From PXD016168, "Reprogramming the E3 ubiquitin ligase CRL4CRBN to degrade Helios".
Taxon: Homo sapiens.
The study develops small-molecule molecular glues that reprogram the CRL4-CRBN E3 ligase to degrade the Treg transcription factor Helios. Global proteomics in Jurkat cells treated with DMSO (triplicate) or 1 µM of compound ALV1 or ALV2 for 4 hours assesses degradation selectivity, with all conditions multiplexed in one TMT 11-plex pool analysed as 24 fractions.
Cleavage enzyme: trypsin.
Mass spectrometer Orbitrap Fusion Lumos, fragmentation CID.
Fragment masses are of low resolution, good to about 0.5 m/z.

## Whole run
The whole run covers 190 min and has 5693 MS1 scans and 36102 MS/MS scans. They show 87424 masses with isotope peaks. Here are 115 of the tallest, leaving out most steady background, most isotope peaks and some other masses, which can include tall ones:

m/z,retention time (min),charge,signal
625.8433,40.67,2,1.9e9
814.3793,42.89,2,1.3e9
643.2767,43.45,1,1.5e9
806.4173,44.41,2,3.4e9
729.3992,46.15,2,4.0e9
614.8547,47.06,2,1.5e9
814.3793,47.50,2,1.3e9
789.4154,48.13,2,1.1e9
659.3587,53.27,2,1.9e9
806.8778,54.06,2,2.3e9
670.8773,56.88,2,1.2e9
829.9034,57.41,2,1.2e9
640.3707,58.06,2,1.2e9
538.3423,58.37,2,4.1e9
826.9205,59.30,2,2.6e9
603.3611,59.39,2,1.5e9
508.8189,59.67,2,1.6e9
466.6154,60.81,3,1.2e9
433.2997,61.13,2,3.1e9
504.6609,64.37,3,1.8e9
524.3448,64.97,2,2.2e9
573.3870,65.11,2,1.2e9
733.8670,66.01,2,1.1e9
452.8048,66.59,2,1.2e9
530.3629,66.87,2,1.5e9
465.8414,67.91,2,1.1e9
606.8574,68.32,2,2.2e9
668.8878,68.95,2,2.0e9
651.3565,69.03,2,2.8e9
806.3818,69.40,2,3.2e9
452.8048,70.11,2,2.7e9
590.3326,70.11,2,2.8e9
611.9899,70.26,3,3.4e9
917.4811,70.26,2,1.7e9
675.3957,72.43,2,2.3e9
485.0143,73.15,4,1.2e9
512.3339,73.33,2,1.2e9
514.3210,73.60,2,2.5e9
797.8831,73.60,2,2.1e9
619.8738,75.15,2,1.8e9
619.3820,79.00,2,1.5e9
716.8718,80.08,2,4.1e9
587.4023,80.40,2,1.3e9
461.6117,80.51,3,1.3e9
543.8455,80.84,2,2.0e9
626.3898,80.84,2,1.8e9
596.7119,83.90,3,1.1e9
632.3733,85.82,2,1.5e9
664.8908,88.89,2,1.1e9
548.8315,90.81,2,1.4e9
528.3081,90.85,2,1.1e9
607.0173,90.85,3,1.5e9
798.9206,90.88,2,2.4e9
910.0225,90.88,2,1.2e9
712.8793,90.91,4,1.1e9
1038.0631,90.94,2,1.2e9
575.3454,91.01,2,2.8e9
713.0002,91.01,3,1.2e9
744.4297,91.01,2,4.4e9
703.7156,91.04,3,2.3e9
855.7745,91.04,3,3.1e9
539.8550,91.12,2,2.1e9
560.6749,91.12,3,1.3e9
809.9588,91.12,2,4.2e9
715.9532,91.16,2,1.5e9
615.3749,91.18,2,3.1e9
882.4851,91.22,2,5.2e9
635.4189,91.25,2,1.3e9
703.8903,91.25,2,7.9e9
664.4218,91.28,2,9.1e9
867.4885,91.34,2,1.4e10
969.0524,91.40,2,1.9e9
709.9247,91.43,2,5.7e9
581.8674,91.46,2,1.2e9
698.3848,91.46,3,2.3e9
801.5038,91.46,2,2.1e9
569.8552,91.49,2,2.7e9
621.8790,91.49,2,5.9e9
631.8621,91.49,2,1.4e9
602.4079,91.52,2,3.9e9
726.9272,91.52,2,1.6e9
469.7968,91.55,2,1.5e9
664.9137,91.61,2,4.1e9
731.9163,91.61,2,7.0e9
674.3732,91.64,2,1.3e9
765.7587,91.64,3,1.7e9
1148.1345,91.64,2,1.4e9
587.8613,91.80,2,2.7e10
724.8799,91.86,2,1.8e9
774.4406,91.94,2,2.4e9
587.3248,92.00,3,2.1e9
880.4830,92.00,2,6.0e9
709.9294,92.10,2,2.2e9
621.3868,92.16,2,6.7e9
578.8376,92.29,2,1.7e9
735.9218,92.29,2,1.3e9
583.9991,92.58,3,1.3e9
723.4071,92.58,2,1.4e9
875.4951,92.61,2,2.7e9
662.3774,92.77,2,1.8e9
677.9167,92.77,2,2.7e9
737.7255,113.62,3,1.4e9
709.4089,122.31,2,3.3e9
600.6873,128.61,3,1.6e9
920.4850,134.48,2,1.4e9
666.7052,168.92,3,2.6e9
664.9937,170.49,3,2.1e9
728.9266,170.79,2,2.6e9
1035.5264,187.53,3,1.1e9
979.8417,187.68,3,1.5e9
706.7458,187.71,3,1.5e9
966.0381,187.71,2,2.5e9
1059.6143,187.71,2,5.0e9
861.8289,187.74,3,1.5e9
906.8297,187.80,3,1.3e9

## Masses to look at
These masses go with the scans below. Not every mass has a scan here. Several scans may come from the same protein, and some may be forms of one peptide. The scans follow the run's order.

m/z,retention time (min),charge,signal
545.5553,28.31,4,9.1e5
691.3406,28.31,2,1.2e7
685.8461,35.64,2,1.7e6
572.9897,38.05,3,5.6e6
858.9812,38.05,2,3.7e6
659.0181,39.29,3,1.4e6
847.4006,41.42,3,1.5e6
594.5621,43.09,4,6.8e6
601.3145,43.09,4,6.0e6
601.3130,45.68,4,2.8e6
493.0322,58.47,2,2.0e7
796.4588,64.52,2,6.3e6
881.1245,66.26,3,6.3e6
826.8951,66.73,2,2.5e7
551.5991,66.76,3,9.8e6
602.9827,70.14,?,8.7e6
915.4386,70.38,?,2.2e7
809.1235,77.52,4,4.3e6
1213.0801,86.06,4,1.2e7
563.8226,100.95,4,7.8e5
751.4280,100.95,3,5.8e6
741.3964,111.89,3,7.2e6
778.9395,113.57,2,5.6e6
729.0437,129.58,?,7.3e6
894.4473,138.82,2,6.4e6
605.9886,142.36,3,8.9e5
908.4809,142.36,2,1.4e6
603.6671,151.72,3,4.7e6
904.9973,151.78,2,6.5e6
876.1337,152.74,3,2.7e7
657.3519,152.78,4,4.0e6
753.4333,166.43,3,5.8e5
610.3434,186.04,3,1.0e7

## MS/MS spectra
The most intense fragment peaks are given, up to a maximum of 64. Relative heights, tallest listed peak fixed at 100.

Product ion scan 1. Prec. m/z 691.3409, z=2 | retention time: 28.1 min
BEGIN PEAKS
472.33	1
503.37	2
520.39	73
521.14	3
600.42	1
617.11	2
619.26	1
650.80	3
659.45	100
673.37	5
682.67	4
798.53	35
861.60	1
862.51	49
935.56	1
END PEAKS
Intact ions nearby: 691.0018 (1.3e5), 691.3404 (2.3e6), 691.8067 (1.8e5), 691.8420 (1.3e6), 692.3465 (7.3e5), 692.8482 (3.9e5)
What it could be:
* (+229.16)-NQQM(+15.99)DPFTR | 90%
Marked peaks: y4+ = 520.39, b5+ = 862.51, prec-H2O++ = 682.67

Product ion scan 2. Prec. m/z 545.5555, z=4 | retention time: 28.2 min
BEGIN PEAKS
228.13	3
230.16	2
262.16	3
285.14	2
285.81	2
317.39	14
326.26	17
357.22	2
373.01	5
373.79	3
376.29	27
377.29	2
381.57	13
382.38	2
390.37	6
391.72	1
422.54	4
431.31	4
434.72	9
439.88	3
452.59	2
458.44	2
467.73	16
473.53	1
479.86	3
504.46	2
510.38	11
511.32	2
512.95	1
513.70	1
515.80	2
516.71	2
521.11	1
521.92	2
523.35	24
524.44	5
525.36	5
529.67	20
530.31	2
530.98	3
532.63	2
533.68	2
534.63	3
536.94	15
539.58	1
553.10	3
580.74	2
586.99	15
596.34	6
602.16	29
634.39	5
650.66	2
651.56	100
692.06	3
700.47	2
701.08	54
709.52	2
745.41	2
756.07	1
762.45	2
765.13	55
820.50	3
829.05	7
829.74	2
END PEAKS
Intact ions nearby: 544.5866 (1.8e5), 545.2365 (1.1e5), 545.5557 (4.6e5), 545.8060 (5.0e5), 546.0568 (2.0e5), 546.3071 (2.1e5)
What it could be: not identified

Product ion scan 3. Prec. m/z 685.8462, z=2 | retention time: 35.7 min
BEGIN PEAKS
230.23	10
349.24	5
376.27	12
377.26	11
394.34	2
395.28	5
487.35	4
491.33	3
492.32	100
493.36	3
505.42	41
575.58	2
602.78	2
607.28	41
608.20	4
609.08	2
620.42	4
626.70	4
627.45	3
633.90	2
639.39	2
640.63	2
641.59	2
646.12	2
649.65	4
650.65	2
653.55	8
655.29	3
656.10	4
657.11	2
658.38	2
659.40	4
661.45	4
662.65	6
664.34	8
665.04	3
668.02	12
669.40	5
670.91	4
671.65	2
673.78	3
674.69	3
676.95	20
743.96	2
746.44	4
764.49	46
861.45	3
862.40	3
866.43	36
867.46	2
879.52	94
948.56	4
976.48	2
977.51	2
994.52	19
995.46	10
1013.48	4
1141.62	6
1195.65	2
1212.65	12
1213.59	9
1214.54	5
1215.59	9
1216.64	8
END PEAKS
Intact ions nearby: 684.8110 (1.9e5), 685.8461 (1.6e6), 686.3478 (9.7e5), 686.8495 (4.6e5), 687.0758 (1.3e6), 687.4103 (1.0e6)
What it could be:
* (+229.16)-FN(+0.98)DGSDEK(+229.16) | 99%
Marked peaks: b2+ = 492.32, y6+ = 879.52, y5+ = 764.49, y2+ = 505.42, b3+ = 607.28, b6+ = 866.43, prec-H2O++ = 676.95, y7+ = 994.52, y1+ = 376.27, b1+ = 377.26, b4+ = 664.34, a1+ = 349.24, y3+ = 620.42, y5-H2O+ = 746.44, b3+ iso1 = 608.20, y2-H2O+ = 487.35, b2+ iso1 = 493.36, y6-H2O+ = 861.45, y7-H2O+ = 976.48, b6+ iso1 = 867.46

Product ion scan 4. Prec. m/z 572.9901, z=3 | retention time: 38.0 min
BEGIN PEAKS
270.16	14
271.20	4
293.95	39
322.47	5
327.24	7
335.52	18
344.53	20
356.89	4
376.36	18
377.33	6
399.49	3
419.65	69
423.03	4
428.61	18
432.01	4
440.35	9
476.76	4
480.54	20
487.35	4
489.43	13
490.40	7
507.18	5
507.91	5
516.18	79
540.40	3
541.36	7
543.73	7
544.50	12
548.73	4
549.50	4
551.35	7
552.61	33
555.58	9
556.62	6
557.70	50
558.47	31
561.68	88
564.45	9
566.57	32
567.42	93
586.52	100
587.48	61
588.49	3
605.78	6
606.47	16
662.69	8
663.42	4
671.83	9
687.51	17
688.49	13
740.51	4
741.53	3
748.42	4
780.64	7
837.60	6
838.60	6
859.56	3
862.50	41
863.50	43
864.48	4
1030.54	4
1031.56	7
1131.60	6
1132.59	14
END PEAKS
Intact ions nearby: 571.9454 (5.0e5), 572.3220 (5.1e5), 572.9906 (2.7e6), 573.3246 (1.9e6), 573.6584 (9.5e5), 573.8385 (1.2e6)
What it could be:
* (+229.16)-GEASSSNPATPIK(+229.16) | 99%
Marked peaks: y3+ = 586.52, prec-H2O+++ = 567.42, b9++ = 516.18, b7+ = 862.50, y3++ = 293.95, b10++ = 566.57, y4++ = 344.53, b8++ = 480.54, y6++ = 428.61, y1+ = 376.36, y4+ = 687.51, y2+ = 489.43, b12++ = 671.83, y6-H2O+ = 837.60, b10+ = 1131.60, y1+ iso1 = 377.33, b6+ = 748.42, b3+ = 487.35, b9+ = 1030.54, y5-H2O+ = 740.51

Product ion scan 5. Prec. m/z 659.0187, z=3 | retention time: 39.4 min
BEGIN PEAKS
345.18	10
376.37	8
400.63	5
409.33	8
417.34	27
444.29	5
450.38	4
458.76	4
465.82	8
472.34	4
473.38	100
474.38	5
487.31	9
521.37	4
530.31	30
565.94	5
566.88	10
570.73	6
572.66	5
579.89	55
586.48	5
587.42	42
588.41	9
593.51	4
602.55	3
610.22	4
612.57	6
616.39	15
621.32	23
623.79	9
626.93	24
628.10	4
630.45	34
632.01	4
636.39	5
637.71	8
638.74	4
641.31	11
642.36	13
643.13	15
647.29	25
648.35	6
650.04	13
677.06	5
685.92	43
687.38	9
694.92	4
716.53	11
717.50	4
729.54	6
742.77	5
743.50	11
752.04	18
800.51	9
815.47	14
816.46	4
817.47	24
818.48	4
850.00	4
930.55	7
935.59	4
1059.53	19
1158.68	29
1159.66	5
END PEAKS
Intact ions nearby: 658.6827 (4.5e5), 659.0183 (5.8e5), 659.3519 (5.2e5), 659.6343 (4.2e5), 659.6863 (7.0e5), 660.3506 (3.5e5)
What it could be:
* (+229.16)-SAVEAQN(+0.98)EVTENPK(+229.16) | 90%
* (+229.16)-SAVEAQ(+0.98)NEVTENPK(+229.16) | 10%
Marked peaks (first sequence): y2+ = 473.38, b9++ = 579.89, b11-H2O++ = 685.92, y3+ = 587.42, b10++ = 630.45, b8++ = 530.31, b9+ = 1158.68, y5+ = 817.47, b10-H2O++ = 621.32, b8+ = 1059.53, b12++ = 752.04, b4+ = 616.39, b6+ = 815.47, y4+ = 716.53, b3+ = 487.31, b5+ = 687.38, b13++ or y5-NH3+ = 800.51, y1+ = 376.37, b7++ = 465.82, y5++ = 409.33, b7+ = 930.55, b9+ iso1 = 1159.66, y2+ iso1 = 474.38, y4+ iso1 = 717.50, y5+ iso1 = 818.48, b8-H2O++ = 521.37, b6+ iso1 = 816.46, b11++ = 694.92, y6++ = 458.76

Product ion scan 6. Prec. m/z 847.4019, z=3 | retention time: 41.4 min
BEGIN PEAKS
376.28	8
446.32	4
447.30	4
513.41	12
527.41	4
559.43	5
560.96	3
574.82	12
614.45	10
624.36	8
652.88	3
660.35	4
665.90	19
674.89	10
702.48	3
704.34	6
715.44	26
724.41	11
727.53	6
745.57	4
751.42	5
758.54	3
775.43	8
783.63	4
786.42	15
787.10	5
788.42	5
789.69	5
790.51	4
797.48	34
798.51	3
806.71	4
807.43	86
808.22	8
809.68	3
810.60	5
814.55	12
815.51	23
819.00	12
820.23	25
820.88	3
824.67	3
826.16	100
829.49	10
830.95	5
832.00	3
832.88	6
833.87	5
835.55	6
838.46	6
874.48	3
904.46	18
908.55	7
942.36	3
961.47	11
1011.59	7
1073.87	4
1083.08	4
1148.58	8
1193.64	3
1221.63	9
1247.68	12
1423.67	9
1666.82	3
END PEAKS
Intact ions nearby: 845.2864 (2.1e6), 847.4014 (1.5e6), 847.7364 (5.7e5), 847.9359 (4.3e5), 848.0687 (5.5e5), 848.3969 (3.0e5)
What it could be:
* (+229.16)-TDEEAEGPYSDNEM(+15.99)LTHK(+229.16) | 99%
Marked peaks: b6+ = 904.46, y12++ = 819.00, y2+ = 513.41, b7+ = 961.47, y3+ = 614.45, b9+ = 1221.63, b11+ = 1423.67, y1+ = 376.28, b5+ = 775.43, y4+ = 727.53, b4+ = 704.34, y7++ = 559.43, b2+ = 446.32, y9++ = 660.35, b17++ = 1083.08, b13+ = 1666.82

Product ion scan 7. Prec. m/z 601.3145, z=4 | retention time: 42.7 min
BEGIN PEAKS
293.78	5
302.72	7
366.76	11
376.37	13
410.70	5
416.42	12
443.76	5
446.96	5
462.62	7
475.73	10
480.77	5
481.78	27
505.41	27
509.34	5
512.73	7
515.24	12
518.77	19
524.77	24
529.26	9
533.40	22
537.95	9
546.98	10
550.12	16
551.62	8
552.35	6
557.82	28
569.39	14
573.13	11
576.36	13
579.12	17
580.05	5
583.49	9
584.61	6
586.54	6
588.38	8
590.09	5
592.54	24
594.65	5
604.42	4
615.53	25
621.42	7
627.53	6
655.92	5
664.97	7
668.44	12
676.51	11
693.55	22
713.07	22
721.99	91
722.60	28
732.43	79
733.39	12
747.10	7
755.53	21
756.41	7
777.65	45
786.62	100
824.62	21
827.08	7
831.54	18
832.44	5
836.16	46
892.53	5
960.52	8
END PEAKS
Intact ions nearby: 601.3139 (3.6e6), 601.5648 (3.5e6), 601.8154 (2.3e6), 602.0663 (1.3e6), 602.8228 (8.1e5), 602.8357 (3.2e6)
What it could be:
* (+229.16)-TSS(+27.99)AQVEGGVHSLHSYEK(+229.16) | 35%
* (+229.16)-TS(+27.99)SAQVEGGVHSLHSYEK(+229.16) | 35%
* (+229.16)-T(+27.99)SSAQVEGGVHSLHSYEK(+229.16) | 20%
Marked peaks (first sequence): y12++ = 786.62, y11++ = 721.99, b5+ = 732.43, y13++ = 836.16, y12-H2O++ = 777.65, y2+ = 505.41, y8++ = 615.53, y11-H2O++ = 713.07, b3+ = 533.40, y10++ = 693.55, b14++ = 824.62, y4+ = 755.53, b6+ = 831.54, y1+ = 376.37, a4+ = 576.36, y3+ = 668.44, b5+ iso1 = 733.39, y7++ = 546.98, b9++ = 537.95, b7+ = 960.52, y9++ = 664.97, y4+ iso1 = 756.41, y5+ = 892.53, b6+ iso1 = 832.44, y5++ = 446.96, b4+ = 604.42

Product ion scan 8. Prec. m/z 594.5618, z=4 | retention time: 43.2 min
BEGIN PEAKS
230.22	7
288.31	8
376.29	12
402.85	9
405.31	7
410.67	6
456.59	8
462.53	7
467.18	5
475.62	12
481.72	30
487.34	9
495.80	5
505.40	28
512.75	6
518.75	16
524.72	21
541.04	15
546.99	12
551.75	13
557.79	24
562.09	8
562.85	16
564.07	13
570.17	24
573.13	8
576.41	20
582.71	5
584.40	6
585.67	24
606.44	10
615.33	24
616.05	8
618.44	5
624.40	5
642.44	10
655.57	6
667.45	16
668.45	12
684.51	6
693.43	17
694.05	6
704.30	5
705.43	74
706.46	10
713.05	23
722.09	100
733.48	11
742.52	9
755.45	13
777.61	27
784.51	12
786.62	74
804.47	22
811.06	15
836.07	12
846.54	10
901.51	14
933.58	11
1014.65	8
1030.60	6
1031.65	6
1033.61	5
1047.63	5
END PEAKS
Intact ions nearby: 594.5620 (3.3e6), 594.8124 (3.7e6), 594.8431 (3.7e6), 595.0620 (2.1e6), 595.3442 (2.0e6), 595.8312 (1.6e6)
What it could be:
* (+229.16)-TSSAQ(+0.98)VEGGVHSLHSYEK(+229.16) | 98%
Marked peaks: y11++ = 722.09, y12++ = 786.62, b5+ = 705.43, y11+++ = 481.72, y2+ = 505.40, y12-H2O++ = 777.61, y11-H2O++ = 713.05, b6+ = 804.47, y12+++ or b9++ = 524.72, b4+ = 576.41, y10++ = 693.43, b14++ = 811.06, y4+ = 755.45, y3+ = 668.45, y1+ = 376.29, y13++ = 836.07, y7++ = 546.99, b13-H2O++ = 733.48, b7+ = 933.58, b5+ iso1 = 706.46, b11++ = 642.44, b3-H2O+ or y2-H2O+ = 487.34, b13++ = 742.52, y10-H2O++ = 684.51, b9-NH3+ = 1030.60, b9+ = 1047.63

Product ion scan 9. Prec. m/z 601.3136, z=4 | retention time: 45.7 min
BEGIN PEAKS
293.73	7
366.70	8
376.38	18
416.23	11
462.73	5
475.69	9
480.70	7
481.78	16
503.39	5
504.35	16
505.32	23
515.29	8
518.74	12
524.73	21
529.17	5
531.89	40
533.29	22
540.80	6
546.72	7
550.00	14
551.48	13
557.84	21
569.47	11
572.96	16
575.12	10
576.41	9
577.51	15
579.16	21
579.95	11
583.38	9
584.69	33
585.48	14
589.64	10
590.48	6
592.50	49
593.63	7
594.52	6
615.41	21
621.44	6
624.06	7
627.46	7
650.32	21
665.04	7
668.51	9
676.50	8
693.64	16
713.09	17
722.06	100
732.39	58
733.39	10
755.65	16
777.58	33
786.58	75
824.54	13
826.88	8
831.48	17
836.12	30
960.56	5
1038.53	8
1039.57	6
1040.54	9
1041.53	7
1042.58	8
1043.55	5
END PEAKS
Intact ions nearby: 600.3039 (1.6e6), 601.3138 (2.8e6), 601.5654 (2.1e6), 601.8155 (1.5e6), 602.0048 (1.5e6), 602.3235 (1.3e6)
What it could be:
* (+229.16)-TSS(+27.99)AQVEGGVHSLHSYEK(+229.16) | 35%
* (+229.16)-TS(+27.99)SAQVEGGVHSLHSYEK(+229.16) | 35%
* (+229.16)-T(+27.99)SSAQVEGGVHSLHSYEK(+229.16) | 20%
Marked peaks (first sequence): y11++ = 722.06, y12++ = 786.58, b5+ = 732.39, y12-H2O++ = 777.58, y13++ = 836.12, y2+ = 505.32, b3+ = 533.29, y8++ = 615.41, y1+ = 376.38, y11-H2O++ = 713.09, b6+ = 831.48, y10++ = 693.64, b14++ = 824.54, b5+ iso1 = 733.39, y3+ = 668.51, b3-H2O+ = 515.29, y15+++ = 624.06, y9++ = 665.04, y7++ = 546.72, b7+ = 960.56, y6++ = 503.39

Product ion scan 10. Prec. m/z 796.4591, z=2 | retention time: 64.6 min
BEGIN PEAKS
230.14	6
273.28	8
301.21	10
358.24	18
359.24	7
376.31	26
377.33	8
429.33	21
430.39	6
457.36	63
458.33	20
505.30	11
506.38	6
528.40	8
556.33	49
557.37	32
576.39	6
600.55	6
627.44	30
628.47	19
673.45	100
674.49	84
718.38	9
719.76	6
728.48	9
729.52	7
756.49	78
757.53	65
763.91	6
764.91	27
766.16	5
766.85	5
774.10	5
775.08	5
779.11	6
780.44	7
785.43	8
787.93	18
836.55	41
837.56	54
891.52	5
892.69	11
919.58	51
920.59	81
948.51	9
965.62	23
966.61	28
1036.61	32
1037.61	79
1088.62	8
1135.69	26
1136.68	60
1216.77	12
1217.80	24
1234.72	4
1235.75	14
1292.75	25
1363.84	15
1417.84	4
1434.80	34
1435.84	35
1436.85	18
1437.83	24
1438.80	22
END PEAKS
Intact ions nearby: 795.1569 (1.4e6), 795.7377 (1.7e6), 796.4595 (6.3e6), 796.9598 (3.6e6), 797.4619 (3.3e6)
What it could be:
* (+229.16)-AGVVAEYPAEK(+229.16) | 99%
Marked peaks: y4+ = 673.45, b6+ = 756.49, b3+ = 457.36, b7+ = 919.58, b4+ = 556.33, y5+ = 836.55, y7+ = 1036.61, b5+ = 627.44, y1+ = 376.31, y8+ = 1135.69, y9-NH3+ = 1217.80, y6+ = 965.62, a3+ = 429.33, b3+ iso1 = 458.33, b2+ = 358.24, b10+ or y9-H2O+ = 1216.77, y2+ = 505.30, b1+ = 301.21, y6-NH3+ = 948.51, a6+ = 728.48, a1+ = 273.28, y1+ iso1 = 377.33, a4+ = 528.40, y3+ = 576.39, a7+ = 891.52, y9+ = 1234.72

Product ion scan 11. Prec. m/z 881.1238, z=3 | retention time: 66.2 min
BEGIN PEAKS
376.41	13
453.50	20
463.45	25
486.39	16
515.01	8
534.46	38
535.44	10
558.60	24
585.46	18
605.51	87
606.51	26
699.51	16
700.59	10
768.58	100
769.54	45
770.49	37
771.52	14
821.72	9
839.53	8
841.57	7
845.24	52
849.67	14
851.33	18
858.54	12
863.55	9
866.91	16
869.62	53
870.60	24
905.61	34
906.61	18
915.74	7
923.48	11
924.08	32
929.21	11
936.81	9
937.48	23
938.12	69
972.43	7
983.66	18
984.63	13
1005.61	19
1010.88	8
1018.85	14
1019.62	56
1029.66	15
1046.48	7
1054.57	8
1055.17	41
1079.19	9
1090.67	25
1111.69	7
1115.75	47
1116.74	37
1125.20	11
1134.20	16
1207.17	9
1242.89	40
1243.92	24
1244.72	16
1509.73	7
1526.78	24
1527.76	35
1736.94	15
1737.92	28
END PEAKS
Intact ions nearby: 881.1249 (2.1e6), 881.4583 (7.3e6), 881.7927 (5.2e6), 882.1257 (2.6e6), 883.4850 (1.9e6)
What it could be:
* (+229.16)-GAQVNAVNQN(-17.03)GC(+57.02)TPLHYAASK(+229.16) | 65%
Marked peaks: y5+ = 768.58, y4+ = 605.51, b7+ = 869.62, y8+ = 1115.75, y5+ iso1 = 769.54, y3+ = 534.46, y8+ iso1 = 1116.74, y6+ = 905.61, y4+ iso1 = 606.51, y2+ = 463.45, y8++ = 558.60, b7+ iso1 = 870.60, b13+ = 1526.78, b16++ = 937.48, y6++ = 453.50, y6+ iso1 = 906.61, b8+ = 983.66, b4+ = 585.46, b5+ = 699.51, b3+ = 486.39, b15+ = 1736.94, y7+ or b17++ = 1018.85, y1+ = 376.41, b8+ iso1 = 984.63, y3+ iso1 = 535.44, y15++ = 936.81, b18++ = 1054.57, b17-NH3++ = 1010.88, y16++ = 972.43, a7+ = 841.57, b13-NH3+ = 1509.73, b9+ = 1111.69

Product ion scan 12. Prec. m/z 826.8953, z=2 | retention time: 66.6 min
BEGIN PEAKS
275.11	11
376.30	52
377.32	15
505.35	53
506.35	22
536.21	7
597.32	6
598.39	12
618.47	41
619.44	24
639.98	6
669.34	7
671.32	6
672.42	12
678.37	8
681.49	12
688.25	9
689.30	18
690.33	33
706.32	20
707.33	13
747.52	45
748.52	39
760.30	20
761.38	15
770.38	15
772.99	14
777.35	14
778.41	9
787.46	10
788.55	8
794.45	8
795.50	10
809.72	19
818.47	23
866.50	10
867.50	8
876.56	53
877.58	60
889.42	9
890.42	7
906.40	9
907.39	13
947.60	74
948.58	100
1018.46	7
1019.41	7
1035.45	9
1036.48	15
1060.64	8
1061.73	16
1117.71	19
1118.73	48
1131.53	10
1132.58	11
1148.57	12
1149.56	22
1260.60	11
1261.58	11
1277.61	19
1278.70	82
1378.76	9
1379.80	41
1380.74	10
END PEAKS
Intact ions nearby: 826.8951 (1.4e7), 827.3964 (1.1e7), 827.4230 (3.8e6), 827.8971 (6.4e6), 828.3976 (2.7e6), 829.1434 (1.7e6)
What it could be:
* NC(+57.02)TC(+57.02)GLAEELEK(+229.16) | 99%
Marked peaks: y6+ = 947.60, y5+ = 876.56, y2+ = 505.35, y1+ = 376.30, y4+ = 747.52, y3+ = 618.47, y10++ = 690.33, y2+ iso1 = 506.35, b6+ = 706.32, b7-NH3+ = 760.30, b11+ = 1277.61, y8+ = 1117.71, b6-NH3+ = 689.30, y1+ iso1 = 377.32, b7+ = 777.35, b10+ = 1148.57, b11-NH3+ = 1260.60, b2+ = 275.11, b10-NH3+ = 1131.53, b8+ = 906.40, y10+ = 1378.76, b6-H2O+ = 688.25, b8-NH3+ = 889.42, b9+ = 1035.45, y7+ = 1060.64, a6+ = 678.37, b9-NH3+ = 1018.46, b4+ = 536.21

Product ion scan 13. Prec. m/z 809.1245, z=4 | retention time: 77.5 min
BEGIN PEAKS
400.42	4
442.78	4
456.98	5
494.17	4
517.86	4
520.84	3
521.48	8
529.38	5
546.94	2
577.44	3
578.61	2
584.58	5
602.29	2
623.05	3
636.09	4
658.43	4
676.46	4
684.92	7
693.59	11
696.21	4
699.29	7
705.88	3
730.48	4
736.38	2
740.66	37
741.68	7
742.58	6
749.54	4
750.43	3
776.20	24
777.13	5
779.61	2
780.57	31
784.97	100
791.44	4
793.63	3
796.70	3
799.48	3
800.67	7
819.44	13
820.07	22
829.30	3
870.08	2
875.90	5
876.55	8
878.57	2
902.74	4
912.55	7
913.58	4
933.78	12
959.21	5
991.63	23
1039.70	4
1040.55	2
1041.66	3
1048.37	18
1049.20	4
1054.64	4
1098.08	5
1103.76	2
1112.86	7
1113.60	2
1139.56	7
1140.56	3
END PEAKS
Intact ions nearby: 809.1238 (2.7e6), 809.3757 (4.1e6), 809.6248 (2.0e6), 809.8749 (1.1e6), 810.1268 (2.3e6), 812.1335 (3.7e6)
What it could be:
* (+229.16)-ALDSNS(+79.97)LENDDLSAPGREPGHFNPESR | 55%
* (+229.16)-ALDS(+79.97)NSLENDDLSAPGREPGHFNPESR | 40%
Marked peaks (first sequence): prec-H3PO4++++ = 784.97, y13++ = 740.66, y14++ = 776.20, y19++ or b18-H3PO4++ = 1048.37, y15++ = 819.44, y17++ = 933.78, b11-H3PO4++ or y19-NH3+++ = 693.59, b7-H3PO4+ = 912.55, b8+ = 1139.56, b3+ = 529.38, b7-H3PO4+ iso1 = 913.58, b5+ = 730.48, b6-H3PO4+ = 799.48, b8+ iso1 = 1140.56, y5+ = 602.29

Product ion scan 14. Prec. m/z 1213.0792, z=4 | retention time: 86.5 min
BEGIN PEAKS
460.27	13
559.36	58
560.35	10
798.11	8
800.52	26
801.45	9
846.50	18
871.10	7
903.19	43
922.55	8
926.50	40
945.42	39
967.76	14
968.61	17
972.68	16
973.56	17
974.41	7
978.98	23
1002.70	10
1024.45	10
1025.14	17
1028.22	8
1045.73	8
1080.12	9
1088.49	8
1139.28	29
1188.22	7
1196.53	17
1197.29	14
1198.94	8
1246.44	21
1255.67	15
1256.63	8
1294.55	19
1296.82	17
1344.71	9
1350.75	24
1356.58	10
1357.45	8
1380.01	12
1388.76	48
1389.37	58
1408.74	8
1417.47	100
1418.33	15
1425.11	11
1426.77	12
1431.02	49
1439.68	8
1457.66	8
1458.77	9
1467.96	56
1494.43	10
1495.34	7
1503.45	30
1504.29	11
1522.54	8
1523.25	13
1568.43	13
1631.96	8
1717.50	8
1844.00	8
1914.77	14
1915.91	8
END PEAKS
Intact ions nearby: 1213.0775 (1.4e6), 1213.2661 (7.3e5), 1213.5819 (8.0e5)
What it could be:
* (+229.16)-TEVPGSPAGTEGNC(+57.02)QEATGPSTVDTQNEPLDM(+15.99)K(+229.16)EPDEEK(+229.16) via the M+1 peak | 90%
Marked peaks: y21++ = 1417.47, b3+ = 559.36, y22++ = 1467.96, y36+++ = 1431.02, y20++ = 1388.76, y11++ = 903.19, y20+++ = 926.50, y21+++ = 945.42, y23++ = 1503.45, y15++ = 1139.28, b6+ = 800.52, y22+++ = 978.98, y17++ = 1246.44, y31+++ or b12-H2O+ = 1294.55, y5+ = 846.50, y16++ = 1196.53, y18++ = 1296.82, b8+ = 968.61, b11+ = 1255.67, b17+ = 1914.77, y12++ = 967.76, b2+ = 460.27, b13+ = 1426.77, y23+++ = 1002.70, b3+ iso1 = 560.35, y23-H2O++ = 1494.43, b6+ iso1 = 801.45, y9++ = 798.11, b17+ iso1 = 1915.91, b19-H2O++ = 1028.22, y24+++ = 1045.73, y28+++ = 1198.94, b28++ = 1522.54, b11+ iso1 = 1256.63, b16+ = 1844.00, y25++ = 1631.96, b16++ = 922.55

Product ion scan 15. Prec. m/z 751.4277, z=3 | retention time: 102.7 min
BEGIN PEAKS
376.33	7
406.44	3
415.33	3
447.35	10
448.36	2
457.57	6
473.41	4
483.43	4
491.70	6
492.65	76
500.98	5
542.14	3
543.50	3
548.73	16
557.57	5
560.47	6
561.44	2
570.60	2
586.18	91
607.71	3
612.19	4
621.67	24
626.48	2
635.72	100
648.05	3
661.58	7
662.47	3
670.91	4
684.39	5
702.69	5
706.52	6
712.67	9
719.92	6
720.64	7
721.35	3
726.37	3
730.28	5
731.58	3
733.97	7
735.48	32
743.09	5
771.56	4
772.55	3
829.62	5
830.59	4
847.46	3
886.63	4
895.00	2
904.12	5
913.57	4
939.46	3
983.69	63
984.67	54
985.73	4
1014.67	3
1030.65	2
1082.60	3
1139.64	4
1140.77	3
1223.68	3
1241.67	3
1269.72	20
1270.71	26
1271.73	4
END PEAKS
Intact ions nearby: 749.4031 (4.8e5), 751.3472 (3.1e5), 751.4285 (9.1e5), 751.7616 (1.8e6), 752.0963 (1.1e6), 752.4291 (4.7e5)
What it could be:
* (+229.16)-GVHC(+57.02)VMSLGVPGPATLAK(+229.16) | 99%
Marked peaks: b10++ = 635.72, b9++ = 586.18, y8++ = 492.65, y8+ = 983.69, y13++ = 735.48, b10+ = 1269.72, y2+ = 447.35, b12++ = 712.67, y1+ = 376.33, y3+ = 560.47, y6+ = 829.62, y7+ = 886.63, b6+ = 913.57, y2+ iso1 = 448.36, y10++ = 570.60

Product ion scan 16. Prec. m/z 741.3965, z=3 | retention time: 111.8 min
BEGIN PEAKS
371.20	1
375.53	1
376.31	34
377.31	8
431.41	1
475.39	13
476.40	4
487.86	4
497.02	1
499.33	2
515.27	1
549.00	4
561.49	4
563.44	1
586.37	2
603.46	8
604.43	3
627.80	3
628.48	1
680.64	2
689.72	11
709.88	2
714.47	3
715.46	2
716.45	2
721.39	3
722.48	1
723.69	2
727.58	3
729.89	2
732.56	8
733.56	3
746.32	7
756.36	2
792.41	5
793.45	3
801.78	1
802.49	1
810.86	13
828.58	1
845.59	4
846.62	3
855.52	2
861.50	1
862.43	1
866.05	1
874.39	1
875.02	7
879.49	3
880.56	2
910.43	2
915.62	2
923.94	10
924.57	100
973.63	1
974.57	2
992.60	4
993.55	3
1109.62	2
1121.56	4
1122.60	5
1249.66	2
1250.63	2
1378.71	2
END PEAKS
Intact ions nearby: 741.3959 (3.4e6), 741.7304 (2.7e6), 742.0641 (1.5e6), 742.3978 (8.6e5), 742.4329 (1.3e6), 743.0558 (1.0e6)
What it could be:
* (+229.16)-M(+15.99)ADSAASLEQQLEQVK(+229.16) | 99%
Marked peaks: y1+ = 376.31, y2+ = 475.39, b13++ = 810.86, b11++ = 689.72, b15++ or y15++ = 923.94, y4+ = 732.56, y3+ = 603.46, b6+ = 792.41, y5+ = 845.59, b8+ = 992.60, b9+ = 1121.56, b9++ = 561.49, y2+ iso1 = 476.40, b5+ = 721.39, b8+ iso1 = 993.55, y4+ iso1 = 733.56, y3+ iso1 = 604.43, b7+ = 879.49, y5+ iso1 = 846.62, y4-H2O+ = 714.47, b7+ iso1 = 880.56, b10+ = 1249.66, b5+ iso1 = 722.48

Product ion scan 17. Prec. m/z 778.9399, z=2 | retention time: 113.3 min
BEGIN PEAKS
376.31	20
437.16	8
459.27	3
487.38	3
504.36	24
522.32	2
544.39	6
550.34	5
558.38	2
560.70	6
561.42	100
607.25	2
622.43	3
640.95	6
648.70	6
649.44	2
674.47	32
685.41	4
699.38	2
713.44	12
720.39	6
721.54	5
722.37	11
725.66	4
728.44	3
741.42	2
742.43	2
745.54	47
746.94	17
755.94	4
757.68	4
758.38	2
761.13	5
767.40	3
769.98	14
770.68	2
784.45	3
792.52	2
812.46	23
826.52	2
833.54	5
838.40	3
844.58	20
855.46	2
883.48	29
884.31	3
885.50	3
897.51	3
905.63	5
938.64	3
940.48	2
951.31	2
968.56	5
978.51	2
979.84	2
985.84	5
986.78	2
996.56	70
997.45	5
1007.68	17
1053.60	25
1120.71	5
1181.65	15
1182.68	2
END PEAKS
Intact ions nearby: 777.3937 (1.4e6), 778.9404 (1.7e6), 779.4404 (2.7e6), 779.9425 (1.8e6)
What it could be:
* LYC(+57.02)IYVAIGQK(+229.16) | 99%
Marked peaks: y3+ = 561.42, b8+ = 996.56, y5+ = 745.54, y4+ = 674.47, b7+ = 883.48, b9+ = 1053.60, y2+ = 504.36, b6+ = 812.46, y6+ = 844.58, y1+ = 376.31, y7+ = 1007.68, b10+ = 1181.65, prec-H2O++ = 769.98, b5+ = 713.44, y10++ = 722.37, b3+ = 437.16, y9++ = 640.95, y3-NH3+ = 544.39, a8+ = 968.56, b4+ = 550.34, b8+ iso1 = 997.45, y8+ = 1120.71, a5+ = 685.41, a6+ = 784.45, y2-NH3+ = 487.38, y5-NH3+ = 728.44, b7+ iso1 = 884.31, b8-H2O+ = 978.51, a4+ = 522.32, a7+ = 855.46, b10+ iso1 = 1182.68

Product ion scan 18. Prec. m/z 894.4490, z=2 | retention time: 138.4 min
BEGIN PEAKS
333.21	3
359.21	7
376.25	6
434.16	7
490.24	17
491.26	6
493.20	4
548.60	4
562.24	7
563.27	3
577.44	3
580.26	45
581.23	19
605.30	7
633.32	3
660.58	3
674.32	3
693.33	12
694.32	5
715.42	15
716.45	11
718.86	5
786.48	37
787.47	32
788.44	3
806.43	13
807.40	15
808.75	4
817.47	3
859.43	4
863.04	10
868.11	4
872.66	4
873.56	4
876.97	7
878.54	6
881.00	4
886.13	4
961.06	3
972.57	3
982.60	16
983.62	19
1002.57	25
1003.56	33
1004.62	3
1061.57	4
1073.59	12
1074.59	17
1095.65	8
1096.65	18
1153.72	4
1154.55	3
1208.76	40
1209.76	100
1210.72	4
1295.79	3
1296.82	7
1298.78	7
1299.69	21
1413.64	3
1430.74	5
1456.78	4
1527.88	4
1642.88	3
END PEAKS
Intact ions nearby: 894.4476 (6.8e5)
What it could be:
* (+229.16)-EMPQAPVLISC(+57.02)ADQ | 99%
Marked peaks: y5+ = 580.26, b9+ = 1208.76, b5+ = 786.48, y9+ = 1002.57, y5+ iso1 = 581.23, b2+ = 490.24, b7+ = 982.60, b4+ = 715.42, y7+ = 806.43, y10+ = 1073.59, y6+ = 693.33, b8+ = 1095.65, y12+ = 1298.78, b1+ = 359.21, y5-H2O+ = 562.24, b2+ iso1 = 491.26, y6+ iso1 = 694.32, y4+ = 493.20, b10+ = 1295.79, y3+ = 333.21

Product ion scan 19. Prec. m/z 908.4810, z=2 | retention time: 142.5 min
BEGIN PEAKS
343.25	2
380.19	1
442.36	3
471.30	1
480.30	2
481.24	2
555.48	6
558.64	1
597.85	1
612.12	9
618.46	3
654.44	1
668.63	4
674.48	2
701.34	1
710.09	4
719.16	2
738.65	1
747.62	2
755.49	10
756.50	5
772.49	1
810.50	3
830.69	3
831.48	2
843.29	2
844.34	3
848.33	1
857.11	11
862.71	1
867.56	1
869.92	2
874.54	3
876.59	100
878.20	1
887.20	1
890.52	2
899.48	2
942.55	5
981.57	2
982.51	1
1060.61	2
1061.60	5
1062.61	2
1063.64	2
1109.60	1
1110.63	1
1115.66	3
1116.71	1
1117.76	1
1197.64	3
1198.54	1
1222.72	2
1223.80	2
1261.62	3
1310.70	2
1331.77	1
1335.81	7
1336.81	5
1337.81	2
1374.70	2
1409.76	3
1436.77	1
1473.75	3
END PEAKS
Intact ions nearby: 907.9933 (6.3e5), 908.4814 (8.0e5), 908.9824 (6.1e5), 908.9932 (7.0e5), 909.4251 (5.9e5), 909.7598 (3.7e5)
What it could be:
* (+229.16)-IVIGM(+15.99)DVAASEFYR | 99%
Marked peaks: y6-NH3+ = 755.49, b3+ = 555.48, y8+ = 942.55, y6-NH3+ iso1 = 756.50, b6+ = 874.54, y11+ = 1261.62, b9+ = 1115.66, b2+ = 442.36, y13+ = 1473.75, b1+ = 343.25, y12+ = 1374.70, b9+ iso1 = 1116.71, b11+ = 1331.77

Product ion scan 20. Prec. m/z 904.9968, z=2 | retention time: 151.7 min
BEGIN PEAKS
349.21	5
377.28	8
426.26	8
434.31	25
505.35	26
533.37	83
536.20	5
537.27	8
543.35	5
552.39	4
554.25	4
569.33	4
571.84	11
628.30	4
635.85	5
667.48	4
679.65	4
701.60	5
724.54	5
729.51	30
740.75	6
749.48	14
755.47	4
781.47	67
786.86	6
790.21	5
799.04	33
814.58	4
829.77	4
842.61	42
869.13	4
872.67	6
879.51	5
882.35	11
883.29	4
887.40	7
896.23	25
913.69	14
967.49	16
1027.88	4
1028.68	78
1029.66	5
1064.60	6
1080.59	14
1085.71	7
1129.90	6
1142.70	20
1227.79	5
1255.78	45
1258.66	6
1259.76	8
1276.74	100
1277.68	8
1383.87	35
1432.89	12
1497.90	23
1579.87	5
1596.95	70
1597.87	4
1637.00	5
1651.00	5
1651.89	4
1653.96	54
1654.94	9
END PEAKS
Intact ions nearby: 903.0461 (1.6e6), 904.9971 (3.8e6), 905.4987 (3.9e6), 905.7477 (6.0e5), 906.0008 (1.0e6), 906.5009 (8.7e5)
What it could be:
* (+229.16)-FGVPVIADGGIQNVGH | 99%
Marked peaks: y13+ = 1276.74, b3+ = 533.37, b8+ = 1028.68, b14+ = 1596.95, y8+ = 781.47, b15+ = 1653.96, b11+ = 1255.78, b6+ = 842.61, b12+ = 1383.87, b5+ = 729.51, a3+ = 505.35, prec-H2O++ = 896.23, b2+ = 434.31, b13+ = 1497.90, b10+ = 1142.70, y10+ = 967.49, y11+ = 1080.59, b7+ = 913.69, y15+ = 1432.89, b15+ iso1 = 1654.94, y4+ = 426.26, y13+ iso1 = 1277.68, y13-NH3+ = 1259.76, y5-NH3+ = 537.27, b1+ = 377.28, b9+ = 1085.71, y13-H2O+ = 1258.66, a11+ = 1227.79, a5+ = 701.60, y7+ = 724.54, b14-NH3+ = 1579.87, a1+ = 349.21, b15-NH3+ = 1637.00, b8+ iso1 = 1029.66, y9-NH3+ = 879.51, y5+ = 554.25, b14+ iso1 = 1597.87, y6+ = 667.48, a6+ = 814.58

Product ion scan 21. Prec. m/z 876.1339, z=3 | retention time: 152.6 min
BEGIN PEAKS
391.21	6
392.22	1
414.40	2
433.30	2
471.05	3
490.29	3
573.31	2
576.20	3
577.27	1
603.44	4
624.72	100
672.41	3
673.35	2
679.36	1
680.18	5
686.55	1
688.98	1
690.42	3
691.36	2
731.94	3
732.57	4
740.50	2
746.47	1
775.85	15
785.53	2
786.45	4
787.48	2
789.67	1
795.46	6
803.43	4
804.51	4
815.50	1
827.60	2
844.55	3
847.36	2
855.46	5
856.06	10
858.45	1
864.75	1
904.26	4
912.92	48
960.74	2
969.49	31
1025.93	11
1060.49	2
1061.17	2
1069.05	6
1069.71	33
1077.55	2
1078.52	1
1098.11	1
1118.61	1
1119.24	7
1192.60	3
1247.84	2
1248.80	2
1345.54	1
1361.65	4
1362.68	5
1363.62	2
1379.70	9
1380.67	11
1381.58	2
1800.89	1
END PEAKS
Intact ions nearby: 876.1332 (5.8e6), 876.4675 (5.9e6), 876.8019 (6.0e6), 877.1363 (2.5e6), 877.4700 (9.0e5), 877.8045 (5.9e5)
What it could be:
* NEFVSLINC(+57.02)SSQPPLISHGIGK(+229.16) | 99%
Marked peaks: y10++ = 624.72, y15++ = 912.92, y16++ = 969.49, y13++ = 775.85, y17++ = 1025.93, b12+ = 1379.70, y20+++ = 795.46, b3+ = 391.21, y18++ = 1069.05, b12-NH3+ = 1362.68, y14++ = 855.46, b7+ = 803.43, y4+ = 603.44, b7-NH3+ = 786.45, b12-H2O+ = 1361.65, b6-H2O+ = 672.41, y7++ = 471.05, y12++ = 731.94, b4+ = 490.29, b12-NH3+ iso1 = 1363.62, b9+ = 1077.55, y6++ = 414.40, y6+ = 827.60, y2+ = 433.30, b9+ iso1 = 1078.52, b3+ iso1 = 392.22

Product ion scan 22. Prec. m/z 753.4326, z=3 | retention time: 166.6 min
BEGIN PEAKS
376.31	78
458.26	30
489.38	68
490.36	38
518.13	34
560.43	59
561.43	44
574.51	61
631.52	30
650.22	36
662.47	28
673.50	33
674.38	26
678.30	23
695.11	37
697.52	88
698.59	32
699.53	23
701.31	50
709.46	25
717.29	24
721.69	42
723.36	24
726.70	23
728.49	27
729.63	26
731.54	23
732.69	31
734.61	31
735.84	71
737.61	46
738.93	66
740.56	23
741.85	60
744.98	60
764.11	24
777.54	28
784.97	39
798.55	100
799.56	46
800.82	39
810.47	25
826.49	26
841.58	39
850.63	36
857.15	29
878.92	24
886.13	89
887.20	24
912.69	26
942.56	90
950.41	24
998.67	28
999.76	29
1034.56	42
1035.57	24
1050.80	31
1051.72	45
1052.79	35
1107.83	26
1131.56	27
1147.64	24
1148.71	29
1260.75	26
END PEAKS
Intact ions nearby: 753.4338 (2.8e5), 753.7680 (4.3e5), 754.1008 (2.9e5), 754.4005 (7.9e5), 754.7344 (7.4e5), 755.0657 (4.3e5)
What it could be:
* (+229.16)-MVTTDEQLISLTHAIK(+229.16) | 99%
Marked peaks: y5+ = 798.55, y4+ = 697.52, y1+ = 376.31, y2+ = 489.38, b8++ = 574.51, y11++ = 741.85, y3+ = 560.43, y5+ iso1 = 799.56, b7+ = 1034.56, y4+ iso1 = 698.59, b5+ = 777.54, b4+ = 662.47, y7+ = 998.67, b9+ = 1260.75, b8+ = 1147.64, b7+ iso1 = 1035.57

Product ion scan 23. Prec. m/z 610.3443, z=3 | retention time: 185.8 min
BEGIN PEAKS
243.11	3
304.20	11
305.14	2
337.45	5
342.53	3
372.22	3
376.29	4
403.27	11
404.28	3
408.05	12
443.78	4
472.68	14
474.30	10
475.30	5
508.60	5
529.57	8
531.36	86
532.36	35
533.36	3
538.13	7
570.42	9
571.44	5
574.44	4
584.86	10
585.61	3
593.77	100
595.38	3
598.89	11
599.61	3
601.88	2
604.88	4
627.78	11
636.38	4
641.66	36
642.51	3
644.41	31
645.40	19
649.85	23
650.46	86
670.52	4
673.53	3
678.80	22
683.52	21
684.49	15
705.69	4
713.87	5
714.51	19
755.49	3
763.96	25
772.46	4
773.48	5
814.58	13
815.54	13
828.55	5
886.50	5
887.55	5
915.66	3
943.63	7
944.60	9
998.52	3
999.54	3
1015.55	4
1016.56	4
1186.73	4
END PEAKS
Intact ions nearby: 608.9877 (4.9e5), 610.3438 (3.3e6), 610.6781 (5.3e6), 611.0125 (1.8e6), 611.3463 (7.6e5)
What it could be:
* (+229.16)-VLQLMENQIGAVER | 99%
Marked peaks: b8++ = 593.77, y5+ = 531.36, y5+ iso1 = 532.36, y6+ = 644.41, b9++ = 649.85, b10++ = 678.80, b4+ = 683.52, b5+ = 814.58, b5++ = 408.05, y3+ = 403.27, y2+ = 304.20, y4+ = 474.30, b3+ = 570.42, b6+ = 943.63, y8+ = 886.50, y7+ = 772.46, y8++ = 443.78, y9+ = 1015.55, y3+ iso1 = 404.28, y9-NH3+ = 998.52

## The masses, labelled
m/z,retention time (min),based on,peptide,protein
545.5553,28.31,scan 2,unknown,-
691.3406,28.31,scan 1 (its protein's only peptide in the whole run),(+229.16)-NQQM(+15.99)DPFTR,RTF1 (rests on one peptide)
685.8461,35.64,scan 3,(+229.16)-FN(+0.98)DGSDEK(+229.16),ATP5F1A
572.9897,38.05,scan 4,(+229.16)-GEASSSNPATPIK(+229.16),GOLGA3
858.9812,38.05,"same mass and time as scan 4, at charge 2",(+229.16)-GEASSSNPATPIK(+229.16),GOLGA3
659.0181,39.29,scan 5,(+229.16)-SAVEAQN(+0.98)EVTENPK(+229.16) (site uncertain),LRRFIP1
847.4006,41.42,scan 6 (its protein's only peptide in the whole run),(+229.16)-TDEEAEGPYSDNEM(+15.99)LTHK(+229.16),REEP3 (rests on one peptide)
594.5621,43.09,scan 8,(+229.16)-TSSAQ(+0.98)VEGGVHSLHSYEK(+229.16),IMPDH2
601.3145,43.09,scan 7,(+229.16)-TSS(+27.99)AQVEGGVHSLHSYEK(+229.16) (site uncertain),IMPDH2
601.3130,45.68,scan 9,(+229.16)-TSS(+27.99)AQVEGGVHSLHSYEK(+229.16) (site uncertain),IMPDH2
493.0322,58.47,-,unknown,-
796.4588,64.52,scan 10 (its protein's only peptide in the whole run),(+229.16)-AGVVAEYPAEK(+229.16),RGS12 (rests on one peptide)
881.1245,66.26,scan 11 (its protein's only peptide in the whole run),(+229.16)-GAQVNAVNQN(-17.03)GC(+57.02)TPLHYAASK(+229.16) (uncertain),"PSMD10, if the peptide is right (rests on one peptide)"
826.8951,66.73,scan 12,NC(+57.02)TC(+57.02)GLAEELEK(+229.16),CIAPIN1
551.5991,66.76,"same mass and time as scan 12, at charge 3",NC(+57.02)TC(+57.02)GLAEELEK(+229.16),CIAPIN1
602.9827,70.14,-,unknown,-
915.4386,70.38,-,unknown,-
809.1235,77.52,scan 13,(+229.16)-ALDSNS(+79.97)LENDDLSAPGREPGHFNPESR (site uncertain),LRRFIP1
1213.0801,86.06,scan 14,(+229.16)-TEVPGSPAGTEGNC(+57.02)QEATGPSTVDTQNEPLDM(+15.99)K(+229.16)EPDEEK(+229.16) via the M+1 peak,LRRFIP1
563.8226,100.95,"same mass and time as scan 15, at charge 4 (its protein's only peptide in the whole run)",(+229.16)-GVHC(+57.02)VMSLGVPGPATLAK(+229.16),FLYWCH2 (rests on one peptide)
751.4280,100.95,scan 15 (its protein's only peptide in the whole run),(+229.16)-GVHC(+57.02)VMSLGVPGPATLAK(+229.16),FLYWCH2 (rests on one peptide)
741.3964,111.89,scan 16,(+229.16)-M(+15.99)ADSAASLEQQLEQVK(+229.16),GOLGA3
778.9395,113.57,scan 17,LYC(+57.02)IYVAIGQK(+229.16),ATP5F1A
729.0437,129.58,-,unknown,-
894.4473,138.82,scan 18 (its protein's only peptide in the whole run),(+229.16)-EMPQAPVLISC(+57.02)ADQ,BBX (rests on one peptide)
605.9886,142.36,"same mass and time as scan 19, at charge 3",(+229.16)-IVIGM(+15.99)DVAASEFYR,ENO2
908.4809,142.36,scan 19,(+229.16)-IVIGM(+15.99)DVAASEFYR,ENO2
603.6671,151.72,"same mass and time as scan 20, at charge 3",(+229.16)-FGVPVIADGGIQNVGH,IMPDH2
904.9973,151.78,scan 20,(+229.16)-FGVPVIADGGIQNVGH,IMPDH2
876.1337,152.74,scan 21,NEFVSLINC(+57.02)SSQPPLISHGIGK(+229.16),STAU1
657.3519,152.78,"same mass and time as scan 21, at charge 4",NEFVSLINC(+57.02)SSQPPLISHGIGK(+229.16),STAU1
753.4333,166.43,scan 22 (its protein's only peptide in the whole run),(+229.16)-MVTTDEQLISLTHAIK(+229.16),SPICE1 (rests on one peptide)
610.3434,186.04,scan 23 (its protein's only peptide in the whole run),(+229.16)-VLQLMENQIGAVER,SLIT1 (rests on one peptide)

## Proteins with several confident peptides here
- Scans 3 and 17: 2 peptides of ATP synthase F(1) complex subunit alpha, mitochondrial (ATP5F1A, P25705). These scans cover residues 232-239 and 242-252 of its 553 residues.
- Scans 4 and 16: 2 peptides of Golgin subfamily A member 3 (GOLGA3, Q08378). These scans cover residues 687-702 and 1387-1399 of its 1498 residues.
- Scans 5, 13 and 14: 3 peptides of Leucine-rich repeat flightless-interacting protein 1 (LRRFIP1, Q32MZ4). These scans cover residues 516-554, 618-631 and 763-789 of its 808 residues.
- Scans 7, 8, 9 and 20: 2 peptides of Inosine-5'-monophosphate dehydrogenase 2 (IMPDH2, P12268). These scans cover residues 357-372 and 494-511 of its 514 residues.